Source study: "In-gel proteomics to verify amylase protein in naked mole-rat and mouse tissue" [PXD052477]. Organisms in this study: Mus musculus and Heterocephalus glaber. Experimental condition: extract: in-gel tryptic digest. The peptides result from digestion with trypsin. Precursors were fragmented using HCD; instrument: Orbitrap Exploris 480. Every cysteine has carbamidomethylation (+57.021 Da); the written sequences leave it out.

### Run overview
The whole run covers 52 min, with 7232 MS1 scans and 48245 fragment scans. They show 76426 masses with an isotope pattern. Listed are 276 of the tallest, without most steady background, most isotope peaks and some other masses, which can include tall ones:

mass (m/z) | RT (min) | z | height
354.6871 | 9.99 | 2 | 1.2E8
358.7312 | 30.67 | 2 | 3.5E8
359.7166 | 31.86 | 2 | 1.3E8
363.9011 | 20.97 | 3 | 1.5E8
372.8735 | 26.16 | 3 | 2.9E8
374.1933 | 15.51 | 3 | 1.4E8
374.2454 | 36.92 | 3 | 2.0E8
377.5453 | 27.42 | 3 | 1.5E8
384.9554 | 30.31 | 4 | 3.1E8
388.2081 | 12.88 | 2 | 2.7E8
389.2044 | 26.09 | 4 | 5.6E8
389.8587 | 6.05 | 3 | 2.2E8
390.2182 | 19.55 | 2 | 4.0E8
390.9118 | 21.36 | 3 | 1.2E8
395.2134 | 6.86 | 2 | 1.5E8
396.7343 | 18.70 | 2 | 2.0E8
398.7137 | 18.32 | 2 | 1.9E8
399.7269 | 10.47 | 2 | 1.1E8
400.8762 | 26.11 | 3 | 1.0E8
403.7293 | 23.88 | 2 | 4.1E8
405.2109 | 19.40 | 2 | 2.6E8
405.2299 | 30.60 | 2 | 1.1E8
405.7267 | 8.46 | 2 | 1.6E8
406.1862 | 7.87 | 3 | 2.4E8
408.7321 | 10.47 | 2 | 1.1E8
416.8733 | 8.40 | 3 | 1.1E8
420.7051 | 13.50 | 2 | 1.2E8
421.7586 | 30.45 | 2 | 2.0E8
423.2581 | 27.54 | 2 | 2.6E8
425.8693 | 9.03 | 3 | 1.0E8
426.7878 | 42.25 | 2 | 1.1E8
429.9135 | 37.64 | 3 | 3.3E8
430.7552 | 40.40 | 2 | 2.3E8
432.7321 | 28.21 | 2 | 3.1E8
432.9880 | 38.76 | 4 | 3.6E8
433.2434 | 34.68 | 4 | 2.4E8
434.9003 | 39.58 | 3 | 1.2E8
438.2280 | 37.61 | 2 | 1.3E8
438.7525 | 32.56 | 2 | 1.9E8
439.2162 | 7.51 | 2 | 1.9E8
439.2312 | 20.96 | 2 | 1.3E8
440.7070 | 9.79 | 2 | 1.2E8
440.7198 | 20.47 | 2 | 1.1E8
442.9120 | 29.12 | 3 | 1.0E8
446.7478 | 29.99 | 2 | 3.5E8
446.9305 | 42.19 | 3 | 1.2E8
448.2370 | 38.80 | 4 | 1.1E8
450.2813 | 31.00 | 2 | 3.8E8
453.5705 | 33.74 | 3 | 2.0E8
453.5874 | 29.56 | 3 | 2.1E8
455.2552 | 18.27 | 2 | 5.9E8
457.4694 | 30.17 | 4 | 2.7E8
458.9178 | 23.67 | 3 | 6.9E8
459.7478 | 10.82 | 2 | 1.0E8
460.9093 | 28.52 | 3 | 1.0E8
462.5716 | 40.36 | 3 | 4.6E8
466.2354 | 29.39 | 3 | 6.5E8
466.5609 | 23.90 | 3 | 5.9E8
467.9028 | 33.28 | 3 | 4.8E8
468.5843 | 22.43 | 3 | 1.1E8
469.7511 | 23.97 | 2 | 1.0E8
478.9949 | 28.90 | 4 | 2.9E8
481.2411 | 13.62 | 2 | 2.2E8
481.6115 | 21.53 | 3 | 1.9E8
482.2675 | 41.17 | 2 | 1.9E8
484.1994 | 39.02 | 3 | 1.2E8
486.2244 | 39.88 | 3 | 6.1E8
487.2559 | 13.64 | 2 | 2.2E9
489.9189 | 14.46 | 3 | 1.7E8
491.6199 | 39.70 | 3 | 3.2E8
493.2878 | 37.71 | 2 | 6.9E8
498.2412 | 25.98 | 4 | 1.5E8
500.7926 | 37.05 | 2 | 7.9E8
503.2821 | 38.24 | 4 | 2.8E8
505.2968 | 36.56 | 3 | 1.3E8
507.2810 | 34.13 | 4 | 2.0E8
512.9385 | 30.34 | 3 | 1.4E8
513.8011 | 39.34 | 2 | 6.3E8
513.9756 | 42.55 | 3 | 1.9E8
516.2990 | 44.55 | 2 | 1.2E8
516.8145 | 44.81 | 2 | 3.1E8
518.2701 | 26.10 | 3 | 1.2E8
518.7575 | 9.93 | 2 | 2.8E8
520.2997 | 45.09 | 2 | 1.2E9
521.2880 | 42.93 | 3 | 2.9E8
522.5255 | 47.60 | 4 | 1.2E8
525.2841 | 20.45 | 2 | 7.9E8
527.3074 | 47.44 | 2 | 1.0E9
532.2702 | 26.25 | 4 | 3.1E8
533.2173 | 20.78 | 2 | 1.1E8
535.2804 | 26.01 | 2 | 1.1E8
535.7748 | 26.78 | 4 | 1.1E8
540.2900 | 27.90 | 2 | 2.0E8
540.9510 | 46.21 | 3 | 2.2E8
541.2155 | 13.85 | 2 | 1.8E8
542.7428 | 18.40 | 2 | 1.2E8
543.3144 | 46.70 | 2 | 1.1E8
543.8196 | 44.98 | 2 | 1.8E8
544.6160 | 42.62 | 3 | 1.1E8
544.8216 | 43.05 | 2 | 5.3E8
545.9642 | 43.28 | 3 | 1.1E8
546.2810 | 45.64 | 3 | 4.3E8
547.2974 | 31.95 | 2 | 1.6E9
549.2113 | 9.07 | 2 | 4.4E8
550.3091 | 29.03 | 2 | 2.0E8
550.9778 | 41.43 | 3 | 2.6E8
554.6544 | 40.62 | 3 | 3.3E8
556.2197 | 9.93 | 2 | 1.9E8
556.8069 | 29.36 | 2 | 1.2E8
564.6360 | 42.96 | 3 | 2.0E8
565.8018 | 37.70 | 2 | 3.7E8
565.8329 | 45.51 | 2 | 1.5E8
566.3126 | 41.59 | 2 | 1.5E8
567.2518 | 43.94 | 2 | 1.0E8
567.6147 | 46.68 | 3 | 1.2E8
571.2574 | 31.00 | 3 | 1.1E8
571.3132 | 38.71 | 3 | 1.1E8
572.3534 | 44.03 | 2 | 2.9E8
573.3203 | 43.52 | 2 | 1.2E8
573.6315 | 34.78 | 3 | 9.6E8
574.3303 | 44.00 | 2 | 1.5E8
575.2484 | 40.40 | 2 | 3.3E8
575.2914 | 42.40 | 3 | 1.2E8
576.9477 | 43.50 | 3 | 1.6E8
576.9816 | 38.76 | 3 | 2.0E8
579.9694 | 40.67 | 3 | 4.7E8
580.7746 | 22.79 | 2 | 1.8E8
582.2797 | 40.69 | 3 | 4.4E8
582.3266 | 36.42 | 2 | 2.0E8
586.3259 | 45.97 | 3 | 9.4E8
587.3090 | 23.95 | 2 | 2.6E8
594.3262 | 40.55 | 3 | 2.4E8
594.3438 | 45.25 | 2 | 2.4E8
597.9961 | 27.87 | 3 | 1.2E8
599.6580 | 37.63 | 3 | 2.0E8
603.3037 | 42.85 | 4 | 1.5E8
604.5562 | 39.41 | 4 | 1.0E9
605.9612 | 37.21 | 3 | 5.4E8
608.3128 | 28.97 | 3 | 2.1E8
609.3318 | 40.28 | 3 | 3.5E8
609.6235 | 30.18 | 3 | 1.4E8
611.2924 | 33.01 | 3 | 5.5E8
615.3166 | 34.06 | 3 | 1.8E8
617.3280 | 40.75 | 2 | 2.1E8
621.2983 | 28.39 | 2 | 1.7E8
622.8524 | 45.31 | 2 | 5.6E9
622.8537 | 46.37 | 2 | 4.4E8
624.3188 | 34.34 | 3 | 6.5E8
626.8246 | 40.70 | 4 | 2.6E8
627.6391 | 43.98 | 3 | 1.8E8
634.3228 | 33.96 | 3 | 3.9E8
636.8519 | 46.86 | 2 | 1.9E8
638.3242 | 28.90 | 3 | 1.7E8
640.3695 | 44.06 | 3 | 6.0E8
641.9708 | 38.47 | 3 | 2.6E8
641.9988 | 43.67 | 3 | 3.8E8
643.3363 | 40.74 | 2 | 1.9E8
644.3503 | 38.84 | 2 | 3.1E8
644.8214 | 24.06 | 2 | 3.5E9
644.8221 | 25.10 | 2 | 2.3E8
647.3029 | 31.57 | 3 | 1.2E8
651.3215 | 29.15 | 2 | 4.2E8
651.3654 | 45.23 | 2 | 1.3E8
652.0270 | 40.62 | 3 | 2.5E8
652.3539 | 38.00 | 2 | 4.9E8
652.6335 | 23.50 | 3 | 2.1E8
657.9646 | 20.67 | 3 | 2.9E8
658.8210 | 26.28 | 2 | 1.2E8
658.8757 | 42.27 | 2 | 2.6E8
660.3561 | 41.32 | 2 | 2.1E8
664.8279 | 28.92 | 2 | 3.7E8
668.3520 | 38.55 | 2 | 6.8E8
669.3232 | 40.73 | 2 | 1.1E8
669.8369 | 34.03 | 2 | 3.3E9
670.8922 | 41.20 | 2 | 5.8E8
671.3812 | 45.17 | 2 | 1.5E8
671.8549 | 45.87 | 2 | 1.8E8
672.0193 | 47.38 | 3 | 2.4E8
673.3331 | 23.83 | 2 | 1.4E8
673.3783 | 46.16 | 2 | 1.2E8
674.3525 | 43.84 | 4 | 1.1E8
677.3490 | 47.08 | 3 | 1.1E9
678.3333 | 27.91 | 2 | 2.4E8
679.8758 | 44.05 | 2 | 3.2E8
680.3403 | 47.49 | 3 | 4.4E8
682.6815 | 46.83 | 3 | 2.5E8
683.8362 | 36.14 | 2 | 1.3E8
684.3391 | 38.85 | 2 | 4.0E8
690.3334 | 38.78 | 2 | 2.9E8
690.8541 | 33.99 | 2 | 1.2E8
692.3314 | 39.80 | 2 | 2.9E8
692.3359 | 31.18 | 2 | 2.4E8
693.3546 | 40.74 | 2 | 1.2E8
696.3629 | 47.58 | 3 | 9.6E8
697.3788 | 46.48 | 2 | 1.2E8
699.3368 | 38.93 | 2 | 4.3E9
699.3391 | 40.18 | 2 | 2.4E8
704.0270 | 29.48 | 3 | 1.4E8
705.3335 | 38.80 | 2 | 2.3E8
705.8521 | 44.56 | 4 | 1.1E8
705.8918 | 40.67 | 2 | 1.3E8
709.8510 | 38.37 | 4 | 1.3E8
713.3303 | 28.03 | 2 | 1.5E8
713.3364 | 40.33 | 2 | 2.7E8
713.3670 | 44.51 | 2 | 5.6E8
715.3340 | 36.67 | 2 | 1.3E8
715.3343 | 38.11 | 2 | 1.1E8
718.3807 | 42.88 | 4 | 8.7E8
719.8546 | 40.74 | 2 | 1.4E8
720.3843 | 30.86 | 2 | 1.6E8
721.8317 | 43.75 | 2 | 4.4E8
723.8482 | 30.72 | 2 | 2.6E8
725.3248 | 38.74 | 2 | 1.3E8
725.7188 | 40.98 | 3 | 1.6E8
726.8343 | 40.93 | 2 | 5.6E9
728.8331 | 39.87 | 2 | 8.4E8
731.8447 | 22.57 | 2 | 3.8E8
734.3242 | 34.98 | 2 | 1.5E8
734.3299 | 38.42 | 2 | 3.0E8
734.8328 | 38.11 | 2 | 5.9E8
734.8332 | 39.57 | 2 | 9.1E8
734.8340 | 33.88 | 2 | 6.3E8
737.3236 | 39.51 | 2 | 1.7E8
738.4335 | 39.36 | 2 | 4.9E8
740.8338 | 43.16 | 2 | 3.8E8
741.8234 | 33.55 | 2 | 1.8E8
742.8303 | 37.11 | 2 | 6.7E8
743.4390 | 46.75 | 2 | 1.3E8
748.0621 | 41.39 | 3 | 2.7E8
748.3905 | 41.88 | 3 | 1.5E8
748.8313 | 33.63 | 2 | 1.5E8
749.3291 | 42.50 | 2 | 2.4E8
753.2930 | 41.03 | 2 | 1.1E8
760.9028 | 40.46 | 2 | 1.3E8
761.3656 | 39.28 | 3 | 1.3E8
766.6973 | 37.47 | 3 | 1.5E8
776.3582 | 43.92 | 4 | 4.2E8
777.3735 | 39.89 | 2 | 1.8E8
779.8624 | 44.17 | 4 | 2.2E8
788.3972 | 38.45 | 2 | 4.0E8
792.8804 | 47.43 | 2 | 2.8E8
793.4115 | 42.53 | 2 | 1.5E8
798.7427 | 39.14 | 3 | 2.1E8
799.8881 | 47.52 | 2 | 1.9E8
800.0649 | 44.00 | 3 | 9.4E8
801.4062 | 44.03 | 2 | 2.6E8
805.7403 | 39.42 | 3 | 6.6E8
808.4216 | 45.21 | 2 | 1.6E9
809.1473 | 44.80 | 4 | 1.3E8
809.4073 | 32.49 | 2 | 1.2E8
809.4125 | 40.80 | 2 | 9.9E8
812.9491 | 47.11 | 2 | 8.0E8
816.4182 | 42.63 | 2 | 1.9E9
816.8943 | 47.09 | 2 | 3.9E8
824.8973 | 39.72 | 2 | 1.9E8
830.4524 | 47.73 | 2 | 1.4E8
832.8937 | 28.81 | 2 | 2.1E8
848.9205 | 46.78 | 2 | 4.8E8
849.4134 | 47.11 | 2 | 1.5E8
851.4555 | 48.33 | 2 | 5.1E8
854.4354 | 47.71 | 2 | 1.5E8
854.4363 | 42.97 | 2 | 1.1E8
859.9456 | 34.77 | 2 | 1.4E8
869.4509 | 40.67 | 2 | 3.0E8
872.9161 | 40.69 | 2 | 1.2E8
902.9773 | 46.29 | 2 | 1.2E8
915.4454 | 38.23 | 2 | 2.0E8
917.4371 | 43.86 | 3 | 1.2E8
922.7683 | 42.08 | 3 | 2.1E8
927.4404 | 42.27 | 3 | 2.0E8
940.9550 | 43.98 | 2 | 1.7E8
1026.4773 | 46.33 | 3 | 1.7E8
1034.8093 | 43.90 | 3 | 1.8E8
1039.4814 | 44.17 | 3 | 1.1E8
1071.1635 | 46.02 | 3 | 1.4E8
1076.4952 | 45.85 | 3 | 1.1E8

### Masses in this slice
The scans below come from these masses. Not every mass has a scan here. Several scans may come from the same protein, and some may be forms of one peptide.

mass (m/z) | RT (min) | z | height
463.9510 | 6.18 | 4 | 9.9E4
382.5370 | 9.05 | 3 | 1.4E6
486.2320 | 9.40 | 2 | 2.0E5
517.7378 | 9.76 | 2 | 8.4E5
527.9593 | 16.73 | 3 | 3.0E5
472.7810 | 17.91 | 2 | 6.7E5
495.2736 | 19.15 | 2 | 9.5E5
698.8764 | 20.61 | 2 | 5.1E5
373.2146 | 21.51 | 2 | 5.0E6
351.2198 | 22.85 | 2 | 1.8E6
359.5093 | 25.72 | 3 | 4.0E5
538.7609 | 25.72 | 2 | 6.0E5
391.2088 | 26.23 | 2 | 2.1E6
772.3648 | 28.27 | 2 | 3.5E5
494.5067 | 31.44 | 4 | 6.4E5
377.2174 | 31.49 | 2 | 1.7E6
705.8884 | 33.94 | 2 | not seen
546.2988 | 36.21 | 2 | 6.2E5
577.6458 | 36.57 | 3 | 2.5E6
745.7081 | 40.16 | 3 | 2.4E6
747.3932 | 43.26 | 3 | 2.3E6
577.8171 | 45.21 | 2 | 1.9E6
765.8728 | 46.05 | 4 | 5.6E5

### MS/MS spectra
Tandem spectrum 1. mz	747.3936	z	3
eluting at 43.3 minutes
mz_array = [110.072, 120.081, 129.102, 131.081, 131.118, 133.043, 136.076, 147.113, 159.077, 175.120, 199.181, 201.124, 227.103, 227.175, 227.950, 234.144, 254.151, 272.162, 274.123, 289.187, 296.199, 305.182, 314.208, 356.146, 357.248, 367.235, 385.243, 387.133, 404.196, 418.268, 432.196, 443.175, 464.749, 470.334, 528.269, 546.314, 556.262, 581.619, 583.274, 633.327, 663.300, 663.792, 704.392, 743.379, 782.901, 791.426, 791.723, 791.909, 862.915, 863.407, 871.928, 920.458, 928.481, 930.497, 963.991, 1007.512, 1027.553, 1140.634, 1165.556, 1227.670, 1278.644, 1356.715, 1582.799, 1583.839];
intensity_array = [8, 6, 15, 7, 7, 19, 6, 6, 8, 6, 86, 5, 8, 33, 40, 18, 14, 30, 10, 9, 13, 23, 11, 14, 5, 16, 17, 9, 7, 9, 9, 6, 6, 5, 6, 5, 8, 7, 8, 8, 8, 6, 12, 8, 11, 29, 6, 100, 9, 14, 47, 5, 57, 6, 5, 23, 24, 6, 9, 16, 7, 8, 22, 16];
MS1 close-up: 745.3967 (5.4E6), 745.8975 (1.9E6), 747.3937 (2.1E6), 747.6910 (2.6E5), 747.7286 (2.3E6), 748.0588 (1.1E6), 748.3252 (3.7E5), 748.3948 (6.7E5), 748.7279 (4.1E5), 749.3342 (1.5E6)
Peptide: LLSALCPEESLVHSSAQIASK 0.99
Source protein: Translation initiation factor eIF2B subunit gamma (EIF2B3, A0A0P6JF99, Heterocephalus glaber)
Fragment annotation: 110.072 (imm(H)), 129.102 (y1-18), 131.081 (internal SA-28), 133.043 (imm(C(cam))), 147.113 (y1), 159.077 (internal SA), 199.181 (a2), 201.124 (y4-17(2+)), 227.103 (internal PE), 227.175 (b2), 234.144 (y2), 254.151 (internal LSA-18), 272.162 (internal LSA), 274.123 (internal LC), 296.199 (b3-18), 305.182 (y3), 314.208 (b3), 356.146 (internal PEE), 357.248 (a4), 367.235 (b4-18), 385.243 (b4), 387.133 (internal CPE), 418.268 (y4), 443.175 (internal PEES), 464.749 (y9(2+)), 556.262 (internal PEESL), 704.392 (y7), 743.379 (y14(2+)), 782.901 (y15-18(2+)), 791.426 (y8), 791.909 (y15(2+)), 862.915 (y16-18(2+)), 863.407 (y16-17(2+)), 871.928 (y16(2+)), 928.481 (y9), 963.991 (y18(2+)), 1007.512 (y19(2+)), 1027.553 (y10), 1140.634 (y11), 1227.670 (y12), 1356.715 (y13), 1582.799 (y15)

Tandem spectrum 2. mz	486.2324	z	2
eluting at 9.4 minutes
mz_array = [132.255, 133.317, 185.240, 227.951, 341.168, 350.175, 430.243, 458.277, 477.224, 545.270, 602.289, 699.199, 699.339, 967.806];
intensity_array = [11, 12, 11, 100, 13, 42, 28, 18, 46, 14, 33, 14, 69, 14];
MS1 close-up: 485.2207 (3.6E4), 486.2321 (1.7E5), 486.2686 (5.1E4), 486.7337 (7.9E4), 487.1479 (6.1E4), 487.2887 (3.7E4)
Peptide: QGSPGDSAPR 0.90
Source protein: Lysophosphatidylcholine acyltransferase 4 (Lpcat4, G5C298, Heterocephalus glaber)
Fragment annotation: 341.168 (y7-18(2+)), 350.175 (y7(2+)), 430.243 (y4), 477.224 (precursor-18(2+)), 545.270 (y5), 602.289 (y6), 699.339 (y7)

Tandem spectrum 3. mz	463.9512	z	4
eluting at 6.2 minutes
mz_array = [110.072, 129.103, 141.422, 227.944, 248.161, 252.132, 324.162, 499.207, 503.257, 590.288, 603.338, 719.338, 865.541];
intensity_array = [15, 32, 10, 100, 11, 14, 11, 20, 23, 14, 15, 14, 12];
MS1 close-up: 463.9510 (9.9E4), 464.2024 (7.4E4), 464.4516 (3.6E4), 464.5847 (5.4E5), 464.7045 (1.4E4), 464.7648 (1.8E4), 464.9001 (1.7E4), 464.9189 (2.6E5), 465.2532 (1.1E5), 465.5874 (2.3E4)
Peptide: SHRGEGEEDHESPSSGR 0.90
Source protein: E3 ubiquitin-protein ligase (GW7_05232, G5C4S4, Heterocephalus glaber)
Fragment annotation: 110.072 (imm(H)), 252.132 (y5(2+)), 499.207 (b9(2+)), 503.257 (y5), 590.288 (y6), 719.338 (y7)

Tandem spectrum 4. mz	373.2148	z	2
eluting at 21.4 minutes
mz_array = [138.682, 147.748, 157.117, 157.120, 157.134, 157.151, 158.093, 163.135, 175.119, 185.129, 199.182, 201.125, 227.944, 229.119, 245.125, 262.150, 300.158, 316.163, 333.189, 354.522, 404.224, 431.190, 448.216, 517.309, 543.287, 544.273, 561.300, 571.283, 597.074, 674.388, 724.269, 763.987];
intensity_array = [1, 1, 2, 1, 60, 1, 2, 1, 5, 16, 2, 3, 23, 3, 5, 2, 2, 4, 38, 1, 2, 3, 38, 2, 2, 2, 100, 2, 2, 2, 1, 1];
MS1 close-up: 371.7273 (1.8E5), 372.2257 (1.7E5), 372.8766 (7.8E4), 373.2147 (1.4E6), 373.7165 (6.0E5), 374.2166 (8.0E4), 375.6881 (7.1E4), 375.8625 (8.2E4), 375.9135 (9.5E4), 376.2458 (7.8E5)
Peptide: AILDASR 0.99
Source protein: Nucleolar protein 56 (Nop56, Q9D6Z1, Mus musculus)
Fragment annotation: 157.134 (a2), 158.093 (y1-17), 175.119 (y1), 185.129 (b2), 201.125 (internal LD-28), 229.119 (internal LD), 245.125 (y2-17), 262.150 (y2), 300.158 (internal LDA), 316.163 (y3-17), 333.189 (y3), 431.190 (y4-17), 448.216 (y4), 543.287 (y5-18), 544.273 (y5-17), 561.300 (y5), 674.388 (y6)

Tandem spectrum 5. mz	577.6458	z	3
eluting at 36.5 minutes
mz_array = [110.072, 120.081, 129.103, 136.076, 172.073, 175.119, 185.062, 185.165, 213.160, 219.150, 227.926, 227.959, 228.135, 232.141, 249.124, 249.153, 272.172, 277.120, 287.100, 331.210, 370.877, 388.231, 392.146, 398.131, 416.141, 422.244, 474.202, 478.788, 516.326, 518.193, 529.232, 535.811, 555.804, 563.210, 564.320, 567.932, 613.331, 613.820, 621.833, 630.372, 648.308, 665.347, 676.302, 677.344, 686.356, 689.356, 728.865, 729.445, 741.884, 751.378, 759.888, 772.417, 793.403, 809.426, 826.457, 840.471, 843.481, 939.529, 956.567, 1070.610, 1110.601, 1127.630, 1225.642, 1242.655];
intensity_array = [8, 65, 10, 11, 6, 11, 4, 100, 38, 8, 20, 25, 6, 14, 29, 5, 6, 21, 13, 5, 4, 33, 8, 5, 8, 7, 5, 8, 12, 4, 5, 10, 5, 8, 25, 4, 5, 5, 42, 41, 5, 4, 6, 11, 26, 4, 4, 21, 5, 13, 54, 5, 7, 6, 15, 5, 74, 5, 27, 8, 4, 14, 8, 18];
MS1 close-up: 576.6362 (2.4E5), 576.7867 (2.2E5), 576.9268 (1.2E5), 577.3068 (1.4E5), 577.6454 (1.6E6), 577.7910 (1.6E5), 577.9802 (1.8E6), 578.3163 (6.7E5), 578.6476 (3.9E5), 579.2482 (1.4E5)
Peptide: IVFEDGNINVNKGVGR 0.99
Source protein: Dihydropyrimidinase-related protein 1 (Crmp1, A0AAX6QZ59, Heterocephalus glaber)
Fragment annotation: 120.081 (imm(F)), 172.073 (internal GN), 175.119 (y1), 185.165 (a2), 213.160 (b2), 228.135 (internal NI), 232.141 (y2), 249.124 (internal FE-28), 277.120 (internal FE), 287.100 (internal DGN), 331.210 (y3), 388.231 (y4), 392.146 (internal FED), 416.141 (internal EDGN), 422.244 (y8(2+)), 478.788 (y9(2+)), 516.326 (y5), 535.811 (y10(2+)), 555.804 (y11-17(2+)), 564.320 (y11(2+)), 621.833 (y12(2+)), 630.372 (y6), 677.344 (y13-18(2+)), 686.356 (y13(2+)), 729.445 (y7), 741.884 (b14-17(2+)), 751.378 (y14-17(2+)), 759.888 (y14(2+)), 809.426 (y15(2+)), 826.457 (y8-17), 843.481 (y8), 956.567 (y9), 1070.610 (y10), 1110.601 (y11-17), 1127.630 (y11), 1225.642 (y12-17), 1242.655 (y12)

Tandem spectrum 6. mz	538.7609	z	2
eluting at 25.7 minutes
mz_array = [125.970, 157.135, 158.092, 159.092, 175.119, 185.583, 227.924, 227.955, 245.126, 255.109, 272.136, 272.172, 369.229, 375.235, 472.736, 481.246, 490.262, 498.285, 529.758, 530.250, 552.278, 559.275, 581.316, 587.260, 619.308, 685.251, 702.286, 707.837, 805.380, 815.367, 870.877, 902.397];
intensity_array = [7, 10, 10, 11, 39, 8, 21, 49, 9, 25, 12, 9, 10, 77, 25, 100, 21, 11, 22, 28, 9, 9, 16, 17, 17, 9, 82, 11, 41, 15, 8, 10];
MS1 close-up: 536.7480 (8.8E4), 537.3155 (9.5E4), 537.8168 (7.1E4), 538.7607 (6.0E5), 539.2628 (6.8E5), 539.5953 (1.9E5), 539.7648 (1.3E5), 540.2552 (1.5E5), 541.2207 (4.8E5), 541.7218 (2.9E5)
Peptide: DRWEDLSR 0.99
Source protein: Translation initiation factor eIF2B subunit gamma (EIF2B3, A0A0P6JF99, Heterocephalus glaber)
Fragment annotation: 158.092 (y1-17), 159.092 (imm(W)), 175.119 (y1), 245.126 (y2-17), 255.109 (b2-17), 272.136 (b2), 375.235 (y3), 472.736 (y7-17(2+)), 481.246 (y7(2+)), 490.262 (y4), 529.758 (precursor-18(2+)), 530.250 (precursor-17(2+)), 587.260 (b4), 619.308 (y5), 685.251 (b5-17), 702.286 (b5), 805.380 (y6), 815.367 (b6), 902.397 (b7)

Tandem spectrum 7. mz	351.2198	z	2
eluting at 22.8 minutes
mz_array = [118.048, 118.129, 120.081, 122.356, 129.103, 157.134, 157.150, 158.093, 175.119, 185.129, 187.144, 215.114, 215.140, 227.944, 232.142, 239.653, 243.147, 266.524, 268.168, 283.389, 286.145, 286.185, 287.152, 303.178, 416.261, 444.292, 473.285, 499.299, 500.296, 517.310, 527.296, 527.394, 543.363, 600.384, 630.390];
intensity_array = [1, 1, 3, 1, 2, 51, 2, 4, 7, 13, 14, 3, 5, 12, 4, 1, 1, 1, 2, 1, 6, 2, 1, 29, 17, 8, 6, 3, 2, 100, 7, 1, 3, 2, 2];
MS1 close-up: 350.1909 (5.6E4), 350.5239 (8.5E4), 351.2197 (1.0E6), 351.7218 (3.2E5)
Peptide: AITIAGR 0.99
Source protein: Dihydropyrimidinase-related protein 1 (Crmp1, A0AAX6QZ59, Heterocephalus glaber)
Fragment annotation: 157.134 (a2), 158.093 (y1-17), 175.119 (y1), 185.129 (b2), 187.144 (internal IT-28), 215.114 (y2-17), 215.140 (internal IT), 232.142 (y2), 268.168 (b3-18), 303.178 (y3), 416.261 (y4), 499.299 (y5-18), 517.310 (y5), 630.390 (y6)

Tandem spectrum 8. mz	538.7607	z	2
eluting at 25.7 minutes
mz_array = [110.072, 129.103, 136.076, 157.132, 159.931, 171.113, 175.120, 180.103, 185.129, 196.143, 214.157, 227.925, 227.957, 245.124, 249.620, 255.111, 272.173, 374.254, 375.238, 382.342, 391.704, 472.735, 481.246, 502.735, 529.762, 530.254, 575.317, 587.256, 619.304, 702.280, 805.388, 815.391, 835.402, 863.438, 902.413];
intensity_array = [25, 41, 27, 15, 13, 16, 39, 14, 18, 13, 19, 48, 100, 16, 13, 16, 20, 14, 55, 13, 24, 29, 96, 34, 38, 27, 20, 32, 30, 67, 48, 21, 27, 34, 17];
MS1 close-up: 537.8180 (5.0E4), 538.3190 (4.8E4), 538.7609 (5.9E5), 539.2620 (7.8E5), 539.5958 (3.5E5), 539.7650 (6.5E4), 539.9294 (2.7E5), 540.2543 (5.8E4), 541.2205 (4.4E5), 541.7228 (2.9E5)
The same precursor as scan 6 and at about the same time. Recurring here: scan 6's b4, b5, b7, y1, y3, y5, y6 and y7(2+).
Peptide: DRWEDLSR 0.99
Source protein: Translation initiation factor eIF2B subunit gamma (EIF2B3, A0A0P6JF99, Heterocephalus glaber)
Fragment annotation: 175.120 (y1), 245.124 (y2-17), 255.111 (b2-17), 375.238 (y3), 472.735 (y7-17(2+)), 481.246 (y7(2+)), 529.762 (precursor-18(2+)), 530.254 (precursor-17(2+)), 587.256 (b4), 619.304 (y5), 702.280 (b5), 805.388 (y6), 902.413 (b7)

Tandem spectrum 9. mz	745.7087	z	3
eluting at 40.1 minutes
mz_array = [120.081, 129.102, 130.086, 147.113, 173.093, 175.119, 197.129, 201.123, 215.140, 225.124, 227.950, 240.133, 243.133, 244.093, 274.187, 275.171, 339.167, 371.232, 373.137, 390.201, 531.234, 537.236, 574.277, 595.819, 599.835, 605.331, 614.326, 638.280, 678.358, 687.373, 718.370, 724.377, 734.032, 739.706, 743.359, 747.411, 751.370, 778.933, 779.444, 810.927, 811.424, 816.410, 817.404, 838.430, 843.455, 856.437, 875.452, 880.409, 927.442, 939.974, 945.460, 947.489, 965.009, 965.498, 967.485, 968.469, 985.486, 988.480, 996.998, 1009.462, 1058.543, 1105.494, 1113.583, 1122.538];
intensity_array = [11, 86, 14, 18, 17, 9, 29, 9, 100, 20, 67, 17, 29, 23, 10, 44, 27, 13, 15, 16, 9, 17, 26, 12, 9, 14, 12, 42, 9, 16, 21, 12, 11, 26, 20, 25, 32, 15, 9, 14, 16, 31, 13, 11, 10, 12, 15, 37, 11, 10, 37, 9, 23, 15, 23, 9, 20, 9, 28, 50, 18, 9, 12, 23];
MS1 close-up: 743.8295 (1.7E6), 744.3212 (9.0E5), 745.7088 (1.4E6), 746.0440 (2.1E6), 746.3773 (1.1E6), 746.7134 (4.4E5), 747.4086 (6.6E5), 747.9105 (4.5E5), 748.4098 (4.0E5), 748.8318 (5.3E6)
Peptide: ELNEEKLEKLEEITM(ox)DGAK 0.50; ELNEEKLEKLEELTM(ox)DGAK 0.50
The I/L forms fit the peaks equally well.
Source protein: Nucleolar protein 56 (Nop56, Q9D6Z1, Mus musculus)
Fragment annotation (first sequence): 129.102 (y1-18), 130.086 (y1-17), 147.113 (y1), 201.123 (y2-17), 215.140 (a2), 225.124 (b2-18), 243.133 (b2), 244.093 (internal NE), 275.171 (y3), 339.167 (b3-18), 371.232 (internal EKL), 373.137 (internal NEE), 390.201 (y4), 537.236 (y5), 638.280 (y6), 678.358 (b11(2+)), 687.373 (y7-64), 724.377 (precursor-64(3+)), 739.706 (precursor-18(3+)), 743.359 (b6), 751.370 (y7), 778.933 (y14-64(2+)), 810.927 (y14(2+)), 811.424 (y14(2+) iso1), 816.410 (y8-64), 838.430 (b7-18), 843.455 (y15-64(2+)), 856.437 (b7), 875.452 (y15(2+)), 880.409 (y8), 939.974 (y16(2+)), 945.460 (y9-64), 967.485 (b8-18), 968.469 (b8-17), 985.486 (b8), 988.480 (y17-17(2+)), 996.998 (y17(2+)), 1009.462 (y9), 1058.543 (y10-64), 1113.583 (b9), 1122.538 (y10)

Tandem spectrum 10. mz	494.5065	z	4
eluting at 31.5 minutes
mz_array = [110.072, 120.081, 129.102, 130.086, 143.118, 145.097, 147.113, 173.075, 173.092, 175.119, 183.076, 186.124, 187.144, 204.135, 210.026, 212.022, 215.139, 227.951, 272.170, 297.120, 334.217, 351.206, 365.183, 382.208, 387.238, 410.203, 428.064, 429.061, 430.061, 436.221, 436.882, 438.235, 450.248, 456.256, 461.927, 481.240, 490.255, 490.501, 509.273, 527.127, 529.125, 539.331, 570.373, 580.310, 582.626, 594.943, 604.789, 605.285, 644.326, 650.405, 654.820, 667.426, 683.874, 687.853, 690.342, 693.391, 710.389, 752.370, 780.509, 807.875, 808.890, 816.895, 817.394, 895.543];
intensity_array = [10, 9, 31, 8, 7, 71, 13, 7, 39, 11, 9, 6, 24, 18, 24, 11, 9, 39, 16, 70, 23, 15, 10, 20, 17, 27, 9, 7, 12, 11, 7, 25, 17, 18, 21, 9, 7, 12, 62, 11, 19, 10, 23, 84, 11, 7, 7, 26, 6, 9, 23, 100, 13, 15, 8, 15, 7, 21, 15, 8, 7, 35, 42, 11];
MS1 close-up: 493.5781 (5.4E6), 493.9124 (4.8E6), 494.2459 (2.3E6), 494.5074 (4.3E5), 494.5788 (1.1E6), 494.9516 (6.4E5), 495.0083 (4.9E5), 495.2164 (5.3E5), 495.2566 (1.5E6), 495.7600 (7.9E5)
Peptide: KTLEEAIRSDTSGHFQR 0.90
Source protein: Annexin A11 (Anxa11, P97384, Mus musculus)
Fragment annotation: 110.072 (imm(H)), 120.081 (imm(F)), 175.119 (y1), 450.248 (y3), 490.255 (precursor-17(4+)), 582.626 (y15(3+)), 644.326 (y5), 687.853 (y12(2+)), 752.370 (y13(2+)), 807.875 (y14-18(2+)), 816.895 (y14(2+)), 817.394 (y14(2+) iso1)

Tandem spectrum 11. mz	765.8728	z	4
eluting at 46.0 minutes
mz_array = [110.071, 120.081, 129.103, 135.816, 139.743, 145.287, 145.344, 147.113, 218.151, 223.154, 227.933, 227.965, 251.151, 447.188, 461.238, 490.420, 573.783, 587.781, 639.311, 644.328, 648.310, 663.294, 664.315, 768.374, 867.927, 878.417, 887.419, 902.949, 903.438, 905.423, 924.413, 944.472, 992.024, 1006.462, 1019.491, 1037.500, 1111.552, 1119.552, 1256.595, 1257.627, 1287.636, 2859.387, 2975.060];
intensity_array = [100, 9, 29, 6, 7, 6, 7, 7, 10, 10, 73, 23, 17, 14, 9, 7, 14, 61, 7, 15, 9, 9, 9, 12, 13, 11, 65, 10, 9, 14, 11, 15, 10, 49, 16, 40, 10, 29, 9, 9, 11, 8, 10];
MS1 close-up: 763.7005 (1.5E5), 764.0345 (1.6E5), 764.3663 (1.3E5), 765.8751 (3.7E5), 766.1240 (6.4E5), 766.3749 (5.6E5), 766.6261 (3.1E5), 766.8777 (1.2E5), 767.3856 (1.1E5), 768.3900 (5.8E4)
Peptide: KMDEYVASLHLPSFDAHLTELSDDQAK 0.99
Source protein: Adenosylhomocysteinase (AHCYL1, A0A0P6JW81, Heterocephalus glaber)
Fragment annotation: 110.071 (imm(H)), 120.081 (imm(F)), 129.103 (y1-18), 147.113 (y1), 218.151 (y2), 223.154 (internal LH-28), 251.151 (internal LH), 447.188 (internal PSFD), 461.238 (y4), 587.781 (b10(2+)), 644.328 (b11(2+)), 663.294 (y6), 664.315 (y12(2+)), 878.417 (y16-18(2+)), 887.419 (y16(2+)), 902.949 (b16(2+)), 905.423 (y8), 924.413 (b8), 1006.462 (y9), 1019.491 (b9-18), 1037.500 (b9), 1119.552 (y10), 1256.595 (y11), 1287.636 (b11)

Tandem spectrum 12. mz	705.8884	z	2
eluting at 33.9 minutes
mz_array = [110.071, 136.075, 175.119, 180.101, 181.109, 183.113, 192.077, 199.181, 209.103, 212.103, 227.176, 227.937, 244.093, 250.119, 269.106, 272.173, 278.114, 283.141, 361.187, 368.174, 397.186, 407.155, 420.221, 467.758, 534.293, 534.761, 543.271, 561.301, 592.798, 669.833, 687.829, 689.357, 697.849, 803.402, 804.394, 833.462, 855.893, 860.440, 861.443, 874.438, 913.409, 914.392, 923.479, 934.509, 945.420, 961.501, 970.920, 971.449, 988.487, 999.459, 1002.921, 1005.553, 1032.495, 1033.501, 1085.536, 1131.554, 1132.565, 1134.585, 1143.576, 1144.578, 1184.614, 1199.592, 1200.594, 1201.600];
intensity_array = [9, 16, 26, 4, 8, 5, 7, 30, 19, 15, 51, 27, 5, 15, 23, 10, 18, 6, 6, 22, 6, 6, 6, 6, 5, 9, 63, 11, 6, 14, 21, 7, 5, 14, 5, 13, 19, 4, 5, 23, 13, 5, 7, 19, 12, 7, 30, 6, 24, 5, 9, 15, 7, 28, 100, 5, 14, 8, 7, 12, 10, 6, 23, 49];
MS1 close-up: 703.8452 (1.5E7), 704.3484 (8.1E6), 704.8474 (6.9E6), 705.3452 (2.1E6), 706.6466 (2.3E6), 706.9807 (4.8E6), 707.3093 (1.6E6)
Peptide: LLVPNANQTVADR 0.99
Source protein: E3 ubiquitin-protein ligase (GW7_05232, G5C4S4, Heterocephalus glaber)
Fragment annotation: 175.119 (y1), 199.181 (a2), 212.103 (internal PN), 227.176 (b2), 283.141 (internal PNA), 361.187 (y3), 397.186 (internal PNAN), 534.761 (y10-17(2+)), 543.271 (y10(2+)), 561.301 (y5), 592.798 (y11(2+)), 689.357 (y6), 803.402 (y7), 833.462 (b8-17), 874.438 (y8), 934.509 (b9-17), 971.449 (y9-17), 988.487 (y9), 1085.536 (y10), 1184.614 (y11)

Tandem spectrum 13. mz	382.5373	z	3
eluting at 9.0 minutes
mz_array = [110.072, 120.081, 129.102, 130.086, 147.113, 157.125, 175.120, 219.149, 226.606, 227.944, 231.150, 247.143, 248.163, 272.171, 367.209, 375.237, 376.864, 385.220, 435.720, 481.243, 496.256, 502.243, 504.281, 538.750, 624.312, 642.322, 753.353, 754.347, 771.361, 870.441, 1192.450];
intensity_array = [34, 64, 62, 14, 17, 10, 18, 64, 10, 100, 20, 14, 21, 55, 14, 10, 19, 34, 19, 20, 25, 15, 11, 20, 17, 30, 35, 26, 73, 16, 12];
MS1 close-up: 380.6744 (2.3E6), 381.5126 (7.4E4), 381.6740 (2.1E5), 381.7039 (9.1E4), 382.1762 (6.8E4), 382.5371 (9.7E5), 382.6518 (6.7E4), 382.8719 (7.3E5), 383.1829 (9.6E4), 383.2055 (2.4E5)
Peptide: KFVEEQHTK 0.99
Source protein: Synapse-associated protein 1 (SYAP1, A0A0N8EU81, Heterocephalus glaber)
Fragment annotation: 110.072 (imm(H)), 120.081 (imm(F)), 129.102 (y1-18), 130.086 (y1-17), 147.113 (y1), 219.149 (internal FV-28), 247.143 (internal FV), 248.163 (y2), 367.209 (y3-18), 375.237 (b3), 376.864 (precursor-17(3+)), 385.220 (y3), 435.720 (y7(2+)), 496.256 (y4-17), 504.281 (b4), 624.312 (y5-18), 642.322 (y5), 753.353 (y6-18), 754.347 (y6-17), 771.361 (y6), 870.441 (y7)

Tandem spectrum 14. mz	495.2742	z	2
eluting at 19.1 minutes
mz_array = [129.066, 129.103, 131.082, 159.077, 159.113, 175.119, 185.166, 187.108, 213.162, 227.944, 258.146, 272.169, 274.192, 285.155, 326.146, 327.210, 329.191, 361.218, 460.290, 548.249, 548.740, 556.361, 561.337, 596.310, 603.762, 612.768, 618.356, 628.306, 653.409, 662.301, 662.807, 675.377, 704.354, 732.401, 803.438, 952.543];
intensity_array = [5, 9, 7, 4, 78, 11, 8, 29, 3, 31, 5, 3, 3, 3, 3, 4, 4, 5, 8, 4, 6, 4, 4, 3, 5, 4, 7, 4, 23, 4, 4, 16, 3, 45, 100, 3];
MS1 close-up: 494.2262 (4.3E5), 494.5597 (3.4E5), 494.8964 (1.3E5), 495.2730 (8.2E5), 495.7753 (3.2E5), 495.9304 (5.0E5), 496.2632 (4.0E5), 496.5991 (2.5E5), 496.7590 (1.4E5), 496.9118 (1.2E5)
Peptide: SVAGGGTVSVR 0.99
Source protein: E3 ubiquitin-protein ligase (GW7_05232, G5C4S4, Heterocephalus glaber)
Fragment annotation: 129.066 (internal AG), 131.082 (internal GT-28), 159.077 (internal GT), 159.113 (a2), 175.119 (y1), 187.108 (b2), 258.146 (b3), 272.169 (y5-18(2+)), 274.192 (y2), 285.155 (internal VAGG), 329.191 (y7-18(2+)), 361.218 (y3), 460.290 (y4), 561.337 (y5), 618.356 (y6), 675.377 (y7), 732.401 (y8), 803.438 (y9)

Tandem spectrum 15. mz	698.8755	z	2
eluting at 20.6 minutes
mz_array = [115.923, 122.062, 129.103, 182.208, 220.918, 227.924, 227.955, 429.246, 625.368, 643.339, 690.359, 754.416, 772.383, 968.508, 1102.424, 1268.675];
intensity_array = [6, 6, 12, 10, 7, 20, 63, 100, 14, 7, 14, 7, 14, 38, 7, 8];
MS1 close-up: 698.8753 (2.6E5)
Peptide: KGQESIEPVPGQK 0.45; KGQESLEPVPGQK 0.45
The I/L forms fit the peaks equally well.
Source protein: Translation initiation factor eIF2B subunit gamma (EIF2B3, A0A0P6JF99, Heterocephalus glaber)
Fragment annotation (first sequence): 129.103 (y1-18), 429.246 (y4), 625.368 (y6), 643.339 (b6), 690.359 (precursor-17(2+)), 754.416 (y7), 772.383 (b7), 968.508 (b9)

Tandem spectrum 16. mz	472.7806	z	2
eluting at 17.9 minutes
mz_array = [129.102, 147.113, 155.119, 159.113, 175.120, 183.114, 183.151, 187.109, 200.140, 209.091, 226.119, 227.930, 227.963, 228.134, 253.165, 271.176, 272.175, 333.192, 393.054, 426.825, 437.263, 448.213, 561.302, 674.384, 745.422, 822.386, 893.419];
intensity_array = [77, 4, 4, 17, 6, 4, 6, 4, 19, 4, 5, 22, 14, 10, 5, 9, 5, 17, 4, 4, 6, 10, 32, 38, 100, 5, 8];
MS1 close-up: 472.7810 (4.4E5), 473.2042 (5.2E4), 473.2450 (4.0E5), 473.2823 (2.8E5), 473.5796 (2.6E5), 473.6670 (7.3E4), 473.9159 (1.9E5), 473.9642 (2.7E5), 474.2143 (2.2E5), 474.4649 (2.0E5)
Compared with scan 4, the neutral mass is about 199.13 Da heavier. The peaks in common include that scan's y1, y3, y4, y5 and y6.
Peptide: AKAILDASR 0.98
Source protein: Nucleolar protein 56 (Nop56, Q9D6Z1, Mus musculus)
Fragment annotation: 175.120 (y1), 183.114 (b2-17), 200.140 (b2), 253.165 (b3-18), 271.176 (b3), 333.192 (y3), 437.263 (y8(2+)), 448.213 (y4), 561.302 (y5), 674.384 (y6), 745.422 (y7)

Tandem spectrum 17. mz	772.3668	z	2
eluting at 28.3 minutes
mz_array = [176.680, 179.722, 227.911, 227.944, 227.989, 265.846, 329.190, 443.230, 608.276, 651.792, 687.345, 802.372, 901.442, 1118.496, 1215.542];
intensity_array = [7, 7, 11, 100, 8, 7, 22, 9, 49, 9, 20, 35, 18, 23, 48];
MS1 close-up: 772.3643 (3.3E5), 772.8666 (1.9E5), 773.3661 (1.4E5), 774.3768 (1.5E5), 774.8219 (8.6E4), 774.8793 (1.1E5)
Peptide: AGLSPGCVDTGAEPGR 0.90
Source protein: Lysophosphatidylcholine acyltransferase 4 (Lpcat4, G5C298, Heterocephalus glaber)
Fragment annotation: 329.190 (y3), 608.276 (y12(2+)), 651.792 (y13(2+)), 687.345 (y7), 802.372 (y8), 901.442 (y9), 1118.496 (y11), 1215.542 (b13)

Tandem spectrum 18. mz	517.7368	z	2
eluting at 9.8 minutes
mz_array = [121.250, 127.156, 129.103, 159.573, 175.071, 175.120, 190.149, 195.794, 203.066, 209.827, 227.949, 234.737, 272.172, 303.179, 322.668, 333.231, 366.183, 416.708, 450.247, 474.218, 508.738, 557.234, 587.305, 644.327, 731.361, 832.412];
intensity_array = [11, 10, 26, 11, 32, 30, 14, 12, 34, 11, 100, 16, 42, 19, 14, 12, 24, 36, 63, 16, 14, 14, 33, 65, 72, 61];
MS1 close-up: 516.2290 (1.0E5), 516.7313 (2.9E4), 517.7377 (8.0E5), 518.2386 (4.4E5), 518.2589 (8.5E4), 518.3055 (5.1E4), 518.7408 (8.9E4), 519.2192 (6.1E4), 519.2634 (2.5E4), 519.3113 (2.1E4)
Compared with scan 10, the neutral mass is about 940.54 Da lighter. The peaks in common include scan 10's y1, y3 and y5.
Peptide: SDTSGHFQR 0.99
Source protein: Annexin A11 (Anxa11, P97384, Mus musculus)
Fragment annotation: 175.071 (a2), 175.120 (y1), 203.066 (b2), 303.179 (y2), 322.668 (y5(2+)), 366.183 (y6(2+)), 416.708 (y7(2+)), 450.247 (y3), 474.218 (y8(2+)), 508.738 (precursor-18(2+)), 587.305 (y4), 644.327 (y5), 731.361 (y6), 832.412 (y7)

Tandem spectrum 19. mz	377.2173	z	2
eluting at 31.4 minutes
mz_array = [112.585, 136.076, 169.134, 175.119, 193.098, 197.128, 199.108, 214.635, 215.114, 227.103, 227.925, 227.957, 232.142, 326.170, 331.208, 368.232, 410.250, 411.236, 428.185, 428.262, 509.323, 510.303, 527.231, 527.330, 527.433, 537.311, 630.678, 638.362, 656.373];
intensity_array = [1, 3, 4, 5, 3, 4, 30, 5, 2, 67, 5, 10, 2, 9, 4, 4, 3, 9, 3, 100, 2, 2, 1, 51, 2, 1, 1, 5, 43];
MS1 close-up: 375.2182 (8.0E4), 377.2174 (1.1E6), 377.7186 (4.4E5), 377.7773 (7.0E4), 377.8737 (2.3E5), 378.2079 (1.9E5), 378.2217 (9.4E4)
Peptide: PEVGPVR 0.95
Source protein: Membrane-associated phosphatidylinositol transfer protein 1 (Pitpnm1, O35954, Mus musculus) (or a close relative)
Fragment annotation: 169.134 (internal PV-28), 175.119 (y1), 197.128 (internal PV), 199.108 (a2), 214.635 (y4(2+)), 227.103 (b2), 326.170 (b3), 410.250 (y4-18), 411.236 (y4-17), 428.262 (y4), 510.303 (y5-17), 527.330 (y5), 638.362 (y6-18), 656.373 (y6)

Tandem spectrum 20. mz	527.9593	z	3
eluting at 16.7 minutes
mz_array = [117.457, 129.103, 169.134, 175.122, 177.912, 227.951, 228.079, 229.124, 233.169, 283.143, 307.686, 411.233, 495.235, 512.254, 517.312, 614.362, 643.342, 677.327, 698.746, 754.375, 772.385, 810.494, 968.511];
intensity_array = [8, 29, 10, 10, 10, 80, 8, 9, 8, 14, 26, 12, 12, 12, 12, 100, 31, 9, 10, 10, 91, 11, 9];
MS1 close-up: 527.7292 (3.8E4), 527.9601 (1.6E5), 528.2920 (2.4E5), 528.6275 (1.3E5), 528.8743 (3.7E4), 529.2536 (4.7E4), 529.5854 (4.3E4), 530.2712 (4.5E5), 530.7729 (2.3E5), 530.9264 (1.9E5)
Peptide: KGQESIEPVPGQKGK 0.45; KGQESLEPVPGQKGK 0.45
The I/L forms fit the peaks equally well.
Source protein: Translation initiation factor eIF2B subunit gamma (EIF2B3, A0A0P6JF99, Heterocephalus glaber)
Fragment annotation (first sequence): 129.103 (y1-18), 283.143 (internal PGQ), 307.686 (y6(2+)), 512.254 (b5-18), 517.312 (y5), 614.362 (y6), 643.342 (b6), 754.375 (b7-18), 772.385 (b7), 810.494 (y8), 968.511 (b9)

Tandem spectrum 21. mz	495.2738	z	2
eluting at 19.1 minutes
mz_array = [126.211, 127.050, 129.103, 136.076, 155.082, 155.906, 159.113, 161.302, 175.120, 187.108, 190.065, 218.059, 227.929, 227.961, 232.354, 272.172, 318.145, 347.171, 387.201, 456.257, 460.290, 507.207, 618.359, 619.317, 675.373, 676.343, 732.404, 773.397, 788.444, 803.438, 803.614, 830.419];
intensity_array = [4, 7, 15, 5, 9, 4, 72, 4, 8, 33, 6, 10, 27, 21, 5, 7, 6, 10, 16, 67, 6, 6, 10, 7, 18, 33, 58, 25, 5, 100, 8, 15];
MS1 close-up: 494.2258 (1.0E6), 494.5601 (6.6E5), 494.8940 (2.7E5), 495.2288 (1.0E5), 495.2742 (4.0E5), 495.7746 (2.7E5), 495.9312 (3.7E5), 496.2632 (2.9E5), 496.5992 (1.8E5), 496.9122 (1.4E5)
Same precursor as scan 14 and at about the same time. Shared peaks include scan 14's b2, y1, y4, y6, y7, y8 and y9.
Peptide: SVAGGGTVSVR 0.99
Source protein: E3 ubiquitin-protein ligase (GW7_05232, G5C4S4, Heterocephalus glaber)
Fragment annotation: 159.113 (a2), 175.120 (y1), 187.108 (b2), 460.290 (y4), 618.359 (y6), 675.373 (y7), 732.404 (y8), 803.438 (y9)

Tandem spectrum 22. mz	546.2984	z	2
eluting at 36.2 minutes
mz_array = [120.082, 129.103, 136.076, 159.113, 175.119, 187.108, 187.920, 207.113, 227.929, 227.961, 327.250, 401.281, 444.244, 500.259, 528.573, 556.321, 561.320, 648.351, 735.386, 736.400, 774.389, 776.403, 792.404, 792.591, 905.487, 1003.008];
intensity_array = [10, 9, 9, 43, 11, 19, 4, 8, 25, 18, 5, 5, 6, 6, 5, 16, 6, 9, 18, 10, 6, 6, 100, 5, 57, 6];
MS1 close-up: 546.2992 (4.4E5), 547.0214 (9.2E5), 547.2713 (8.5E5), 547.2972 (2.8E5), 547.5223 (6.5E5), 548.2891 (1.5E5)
Peptide: SVIGSSCLIR 0.99
Source protein: Translation initiation factor eIF2B subunit gamma (EIF2B3, A0A0P6JF99, Heterocephalus glaber)
Fragment annotation: 159.113 (a2), 175.119 (y1), 187.108 (b2), 444.244 (b5), 561.320 (y4), 648.351 (y5), 735.386 (y6), 774.389 (y7-18), 792.404 (y7), 905.487 (y8)

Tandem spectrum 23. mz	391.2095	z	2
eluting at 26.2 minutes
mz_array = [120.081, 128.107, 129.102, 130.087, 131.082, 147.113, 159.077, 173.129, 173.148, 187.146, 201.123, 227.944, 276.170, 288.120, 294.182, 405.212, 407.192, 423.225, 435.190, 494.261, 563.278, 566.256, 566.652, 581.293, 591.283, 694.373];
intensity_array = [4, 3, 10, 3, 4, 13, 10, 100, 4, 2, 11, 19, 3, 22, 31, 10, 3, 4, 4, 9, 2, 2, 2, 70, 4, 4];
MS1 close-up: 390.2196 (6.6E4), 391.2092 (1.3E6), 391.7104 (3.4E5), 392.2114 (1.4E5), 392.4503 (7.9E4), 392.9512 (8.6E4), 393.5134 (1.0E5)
Peptide: SLSAEFK 0.99
Source protein: Translation initiation factor eIF2B subunit gamma (EIF2B3, A0A0P6JF99, Heterocephalus glaber)
Fragment annotation: 120.081 (imm(F)), 129.102 (y1-18), 130.087 (y1-17), 131.082 (internal SA-28), 147.113 (y1), 159.077 (internal SA), 173.129 (a2), 201.123 (b2), 276.170 (y2-18), 288.120 (internal SAE), 294.182 (y2), 405.212 (y3-18), 423.225 (y3), 435.190 (internal SAEF), 494.261 (y4), 563.278 (y5-18), 581.293 (y5), 694.373 (y6)

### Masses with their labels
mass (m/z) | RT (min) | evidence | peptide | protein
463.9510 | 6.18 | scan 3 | SHRGEGEEDHESPSSGR | E3 ubiquitin-protein ligase (G5C4S4)
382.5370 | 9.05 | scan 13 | KFVEEQHTK | SYAP1
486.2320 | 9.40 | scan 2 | QGSPGDSAPR | Lpcat4
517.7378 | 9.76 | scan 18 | SDTSGHFQR | Anxa11
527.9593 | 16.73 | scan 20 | KGQESIEPVPGQKGK (I or L uncertain) | EIF2B3
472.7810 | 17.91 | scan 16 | AKAILDASR | Nop56
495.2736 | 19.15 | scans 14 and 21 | SVAGGGTVSVR | E3 ubiquitin-protein ligase (G5C4S4)
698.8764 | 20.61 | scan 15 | KGQESIEPVPGQK (I or L uncertain) | EIF2B3
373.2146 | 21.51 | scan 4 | AILDASR | Nop56
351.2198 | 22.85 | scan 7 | AITIAGR | Crmp1
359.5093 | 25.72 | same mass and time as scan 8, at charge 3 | DRWEDLSR | EIF2B3
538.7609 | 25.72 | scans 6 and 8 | DRWEDLSR | EIF2B3
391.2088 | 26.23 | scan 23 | SLSAEFK | EIF2B3
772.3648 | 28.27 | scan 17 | AGLSPGCVDTGAEPGR | Lpcat4
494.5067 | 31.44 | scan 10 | KTLEEAIRSDTSGHFQR | Anxa11
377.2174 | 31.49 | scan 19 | PEVGPVR | Pitpnm1 (or a close relative)
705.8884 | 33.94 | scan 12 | LLVPNANQTVADR | E3 ubiquitin-protein ligase (G5C4S4)
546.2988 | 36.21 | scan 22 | SVIGSSCLIR | EIF2B3
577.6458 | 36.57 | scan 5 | IVFEDGNINVNKGVGR | Crmp1
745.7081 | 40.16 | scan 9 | ELNEEKLEKLEEITM(ox)DGAK (I or L uncertain) | Nop56
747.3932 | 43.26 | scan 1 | LLSALCPEESLVHSSAQIASK | EIF2B3
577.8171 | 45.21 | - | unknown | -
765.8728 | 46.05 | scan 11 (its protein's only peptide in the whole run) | KMDEYVASLHLPSFDAHLTELSDDQAK | AHCYL1 (rests on one peptide)

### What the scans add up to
- Scans 1, 6, 8, 15, 20, 22 and 23: 6 peptides of Translation initiation factor eIF2B subunit gamma (EIF2B3, A0A0P6JF99, Heterocephalus glaber). These scans cover residues 62-68, 134-148, 288-295, 329-349 and 373-382 of its 452 residues.
- Scans 2 and 17: 2 peptides of Lysophosphatidylcholine acyltransferase 4 (Lpcat4, G5C298, Heterocephalus glaber). These scans cover residues 3-12 and 336-351 of its 524 residues.
- Scans 3, 12, 14 and 21: 3 peptides of E3 ubiquitin-protein ligase (GW7_05232, G5C4S4, Heterocephalus glaber). These scans cover residues 274-290, 324-336 and 342-352 of its 365 residues.
- Scans 4, 9 and 16: 3 peptides of Nucleolar protein 56 (Nop56, Q9D6Z1, Mus musculus). These scans cover residues 222-249 of its 580 residues.
- Scans 5 and 7: 2 peptides of Dihydropyrimidinase-related protein 1 (Crmp1, A0AAX6QZ59, Heterocephalus glaber). These scans cover residues 239-245 and 452-467 of its 572 residues.
- Scans 10 and 18: 2 peptides of Annexin A11 (Anxa11, P97384, Mus musculus). These scans cover residues 318-334 of its 503 residues.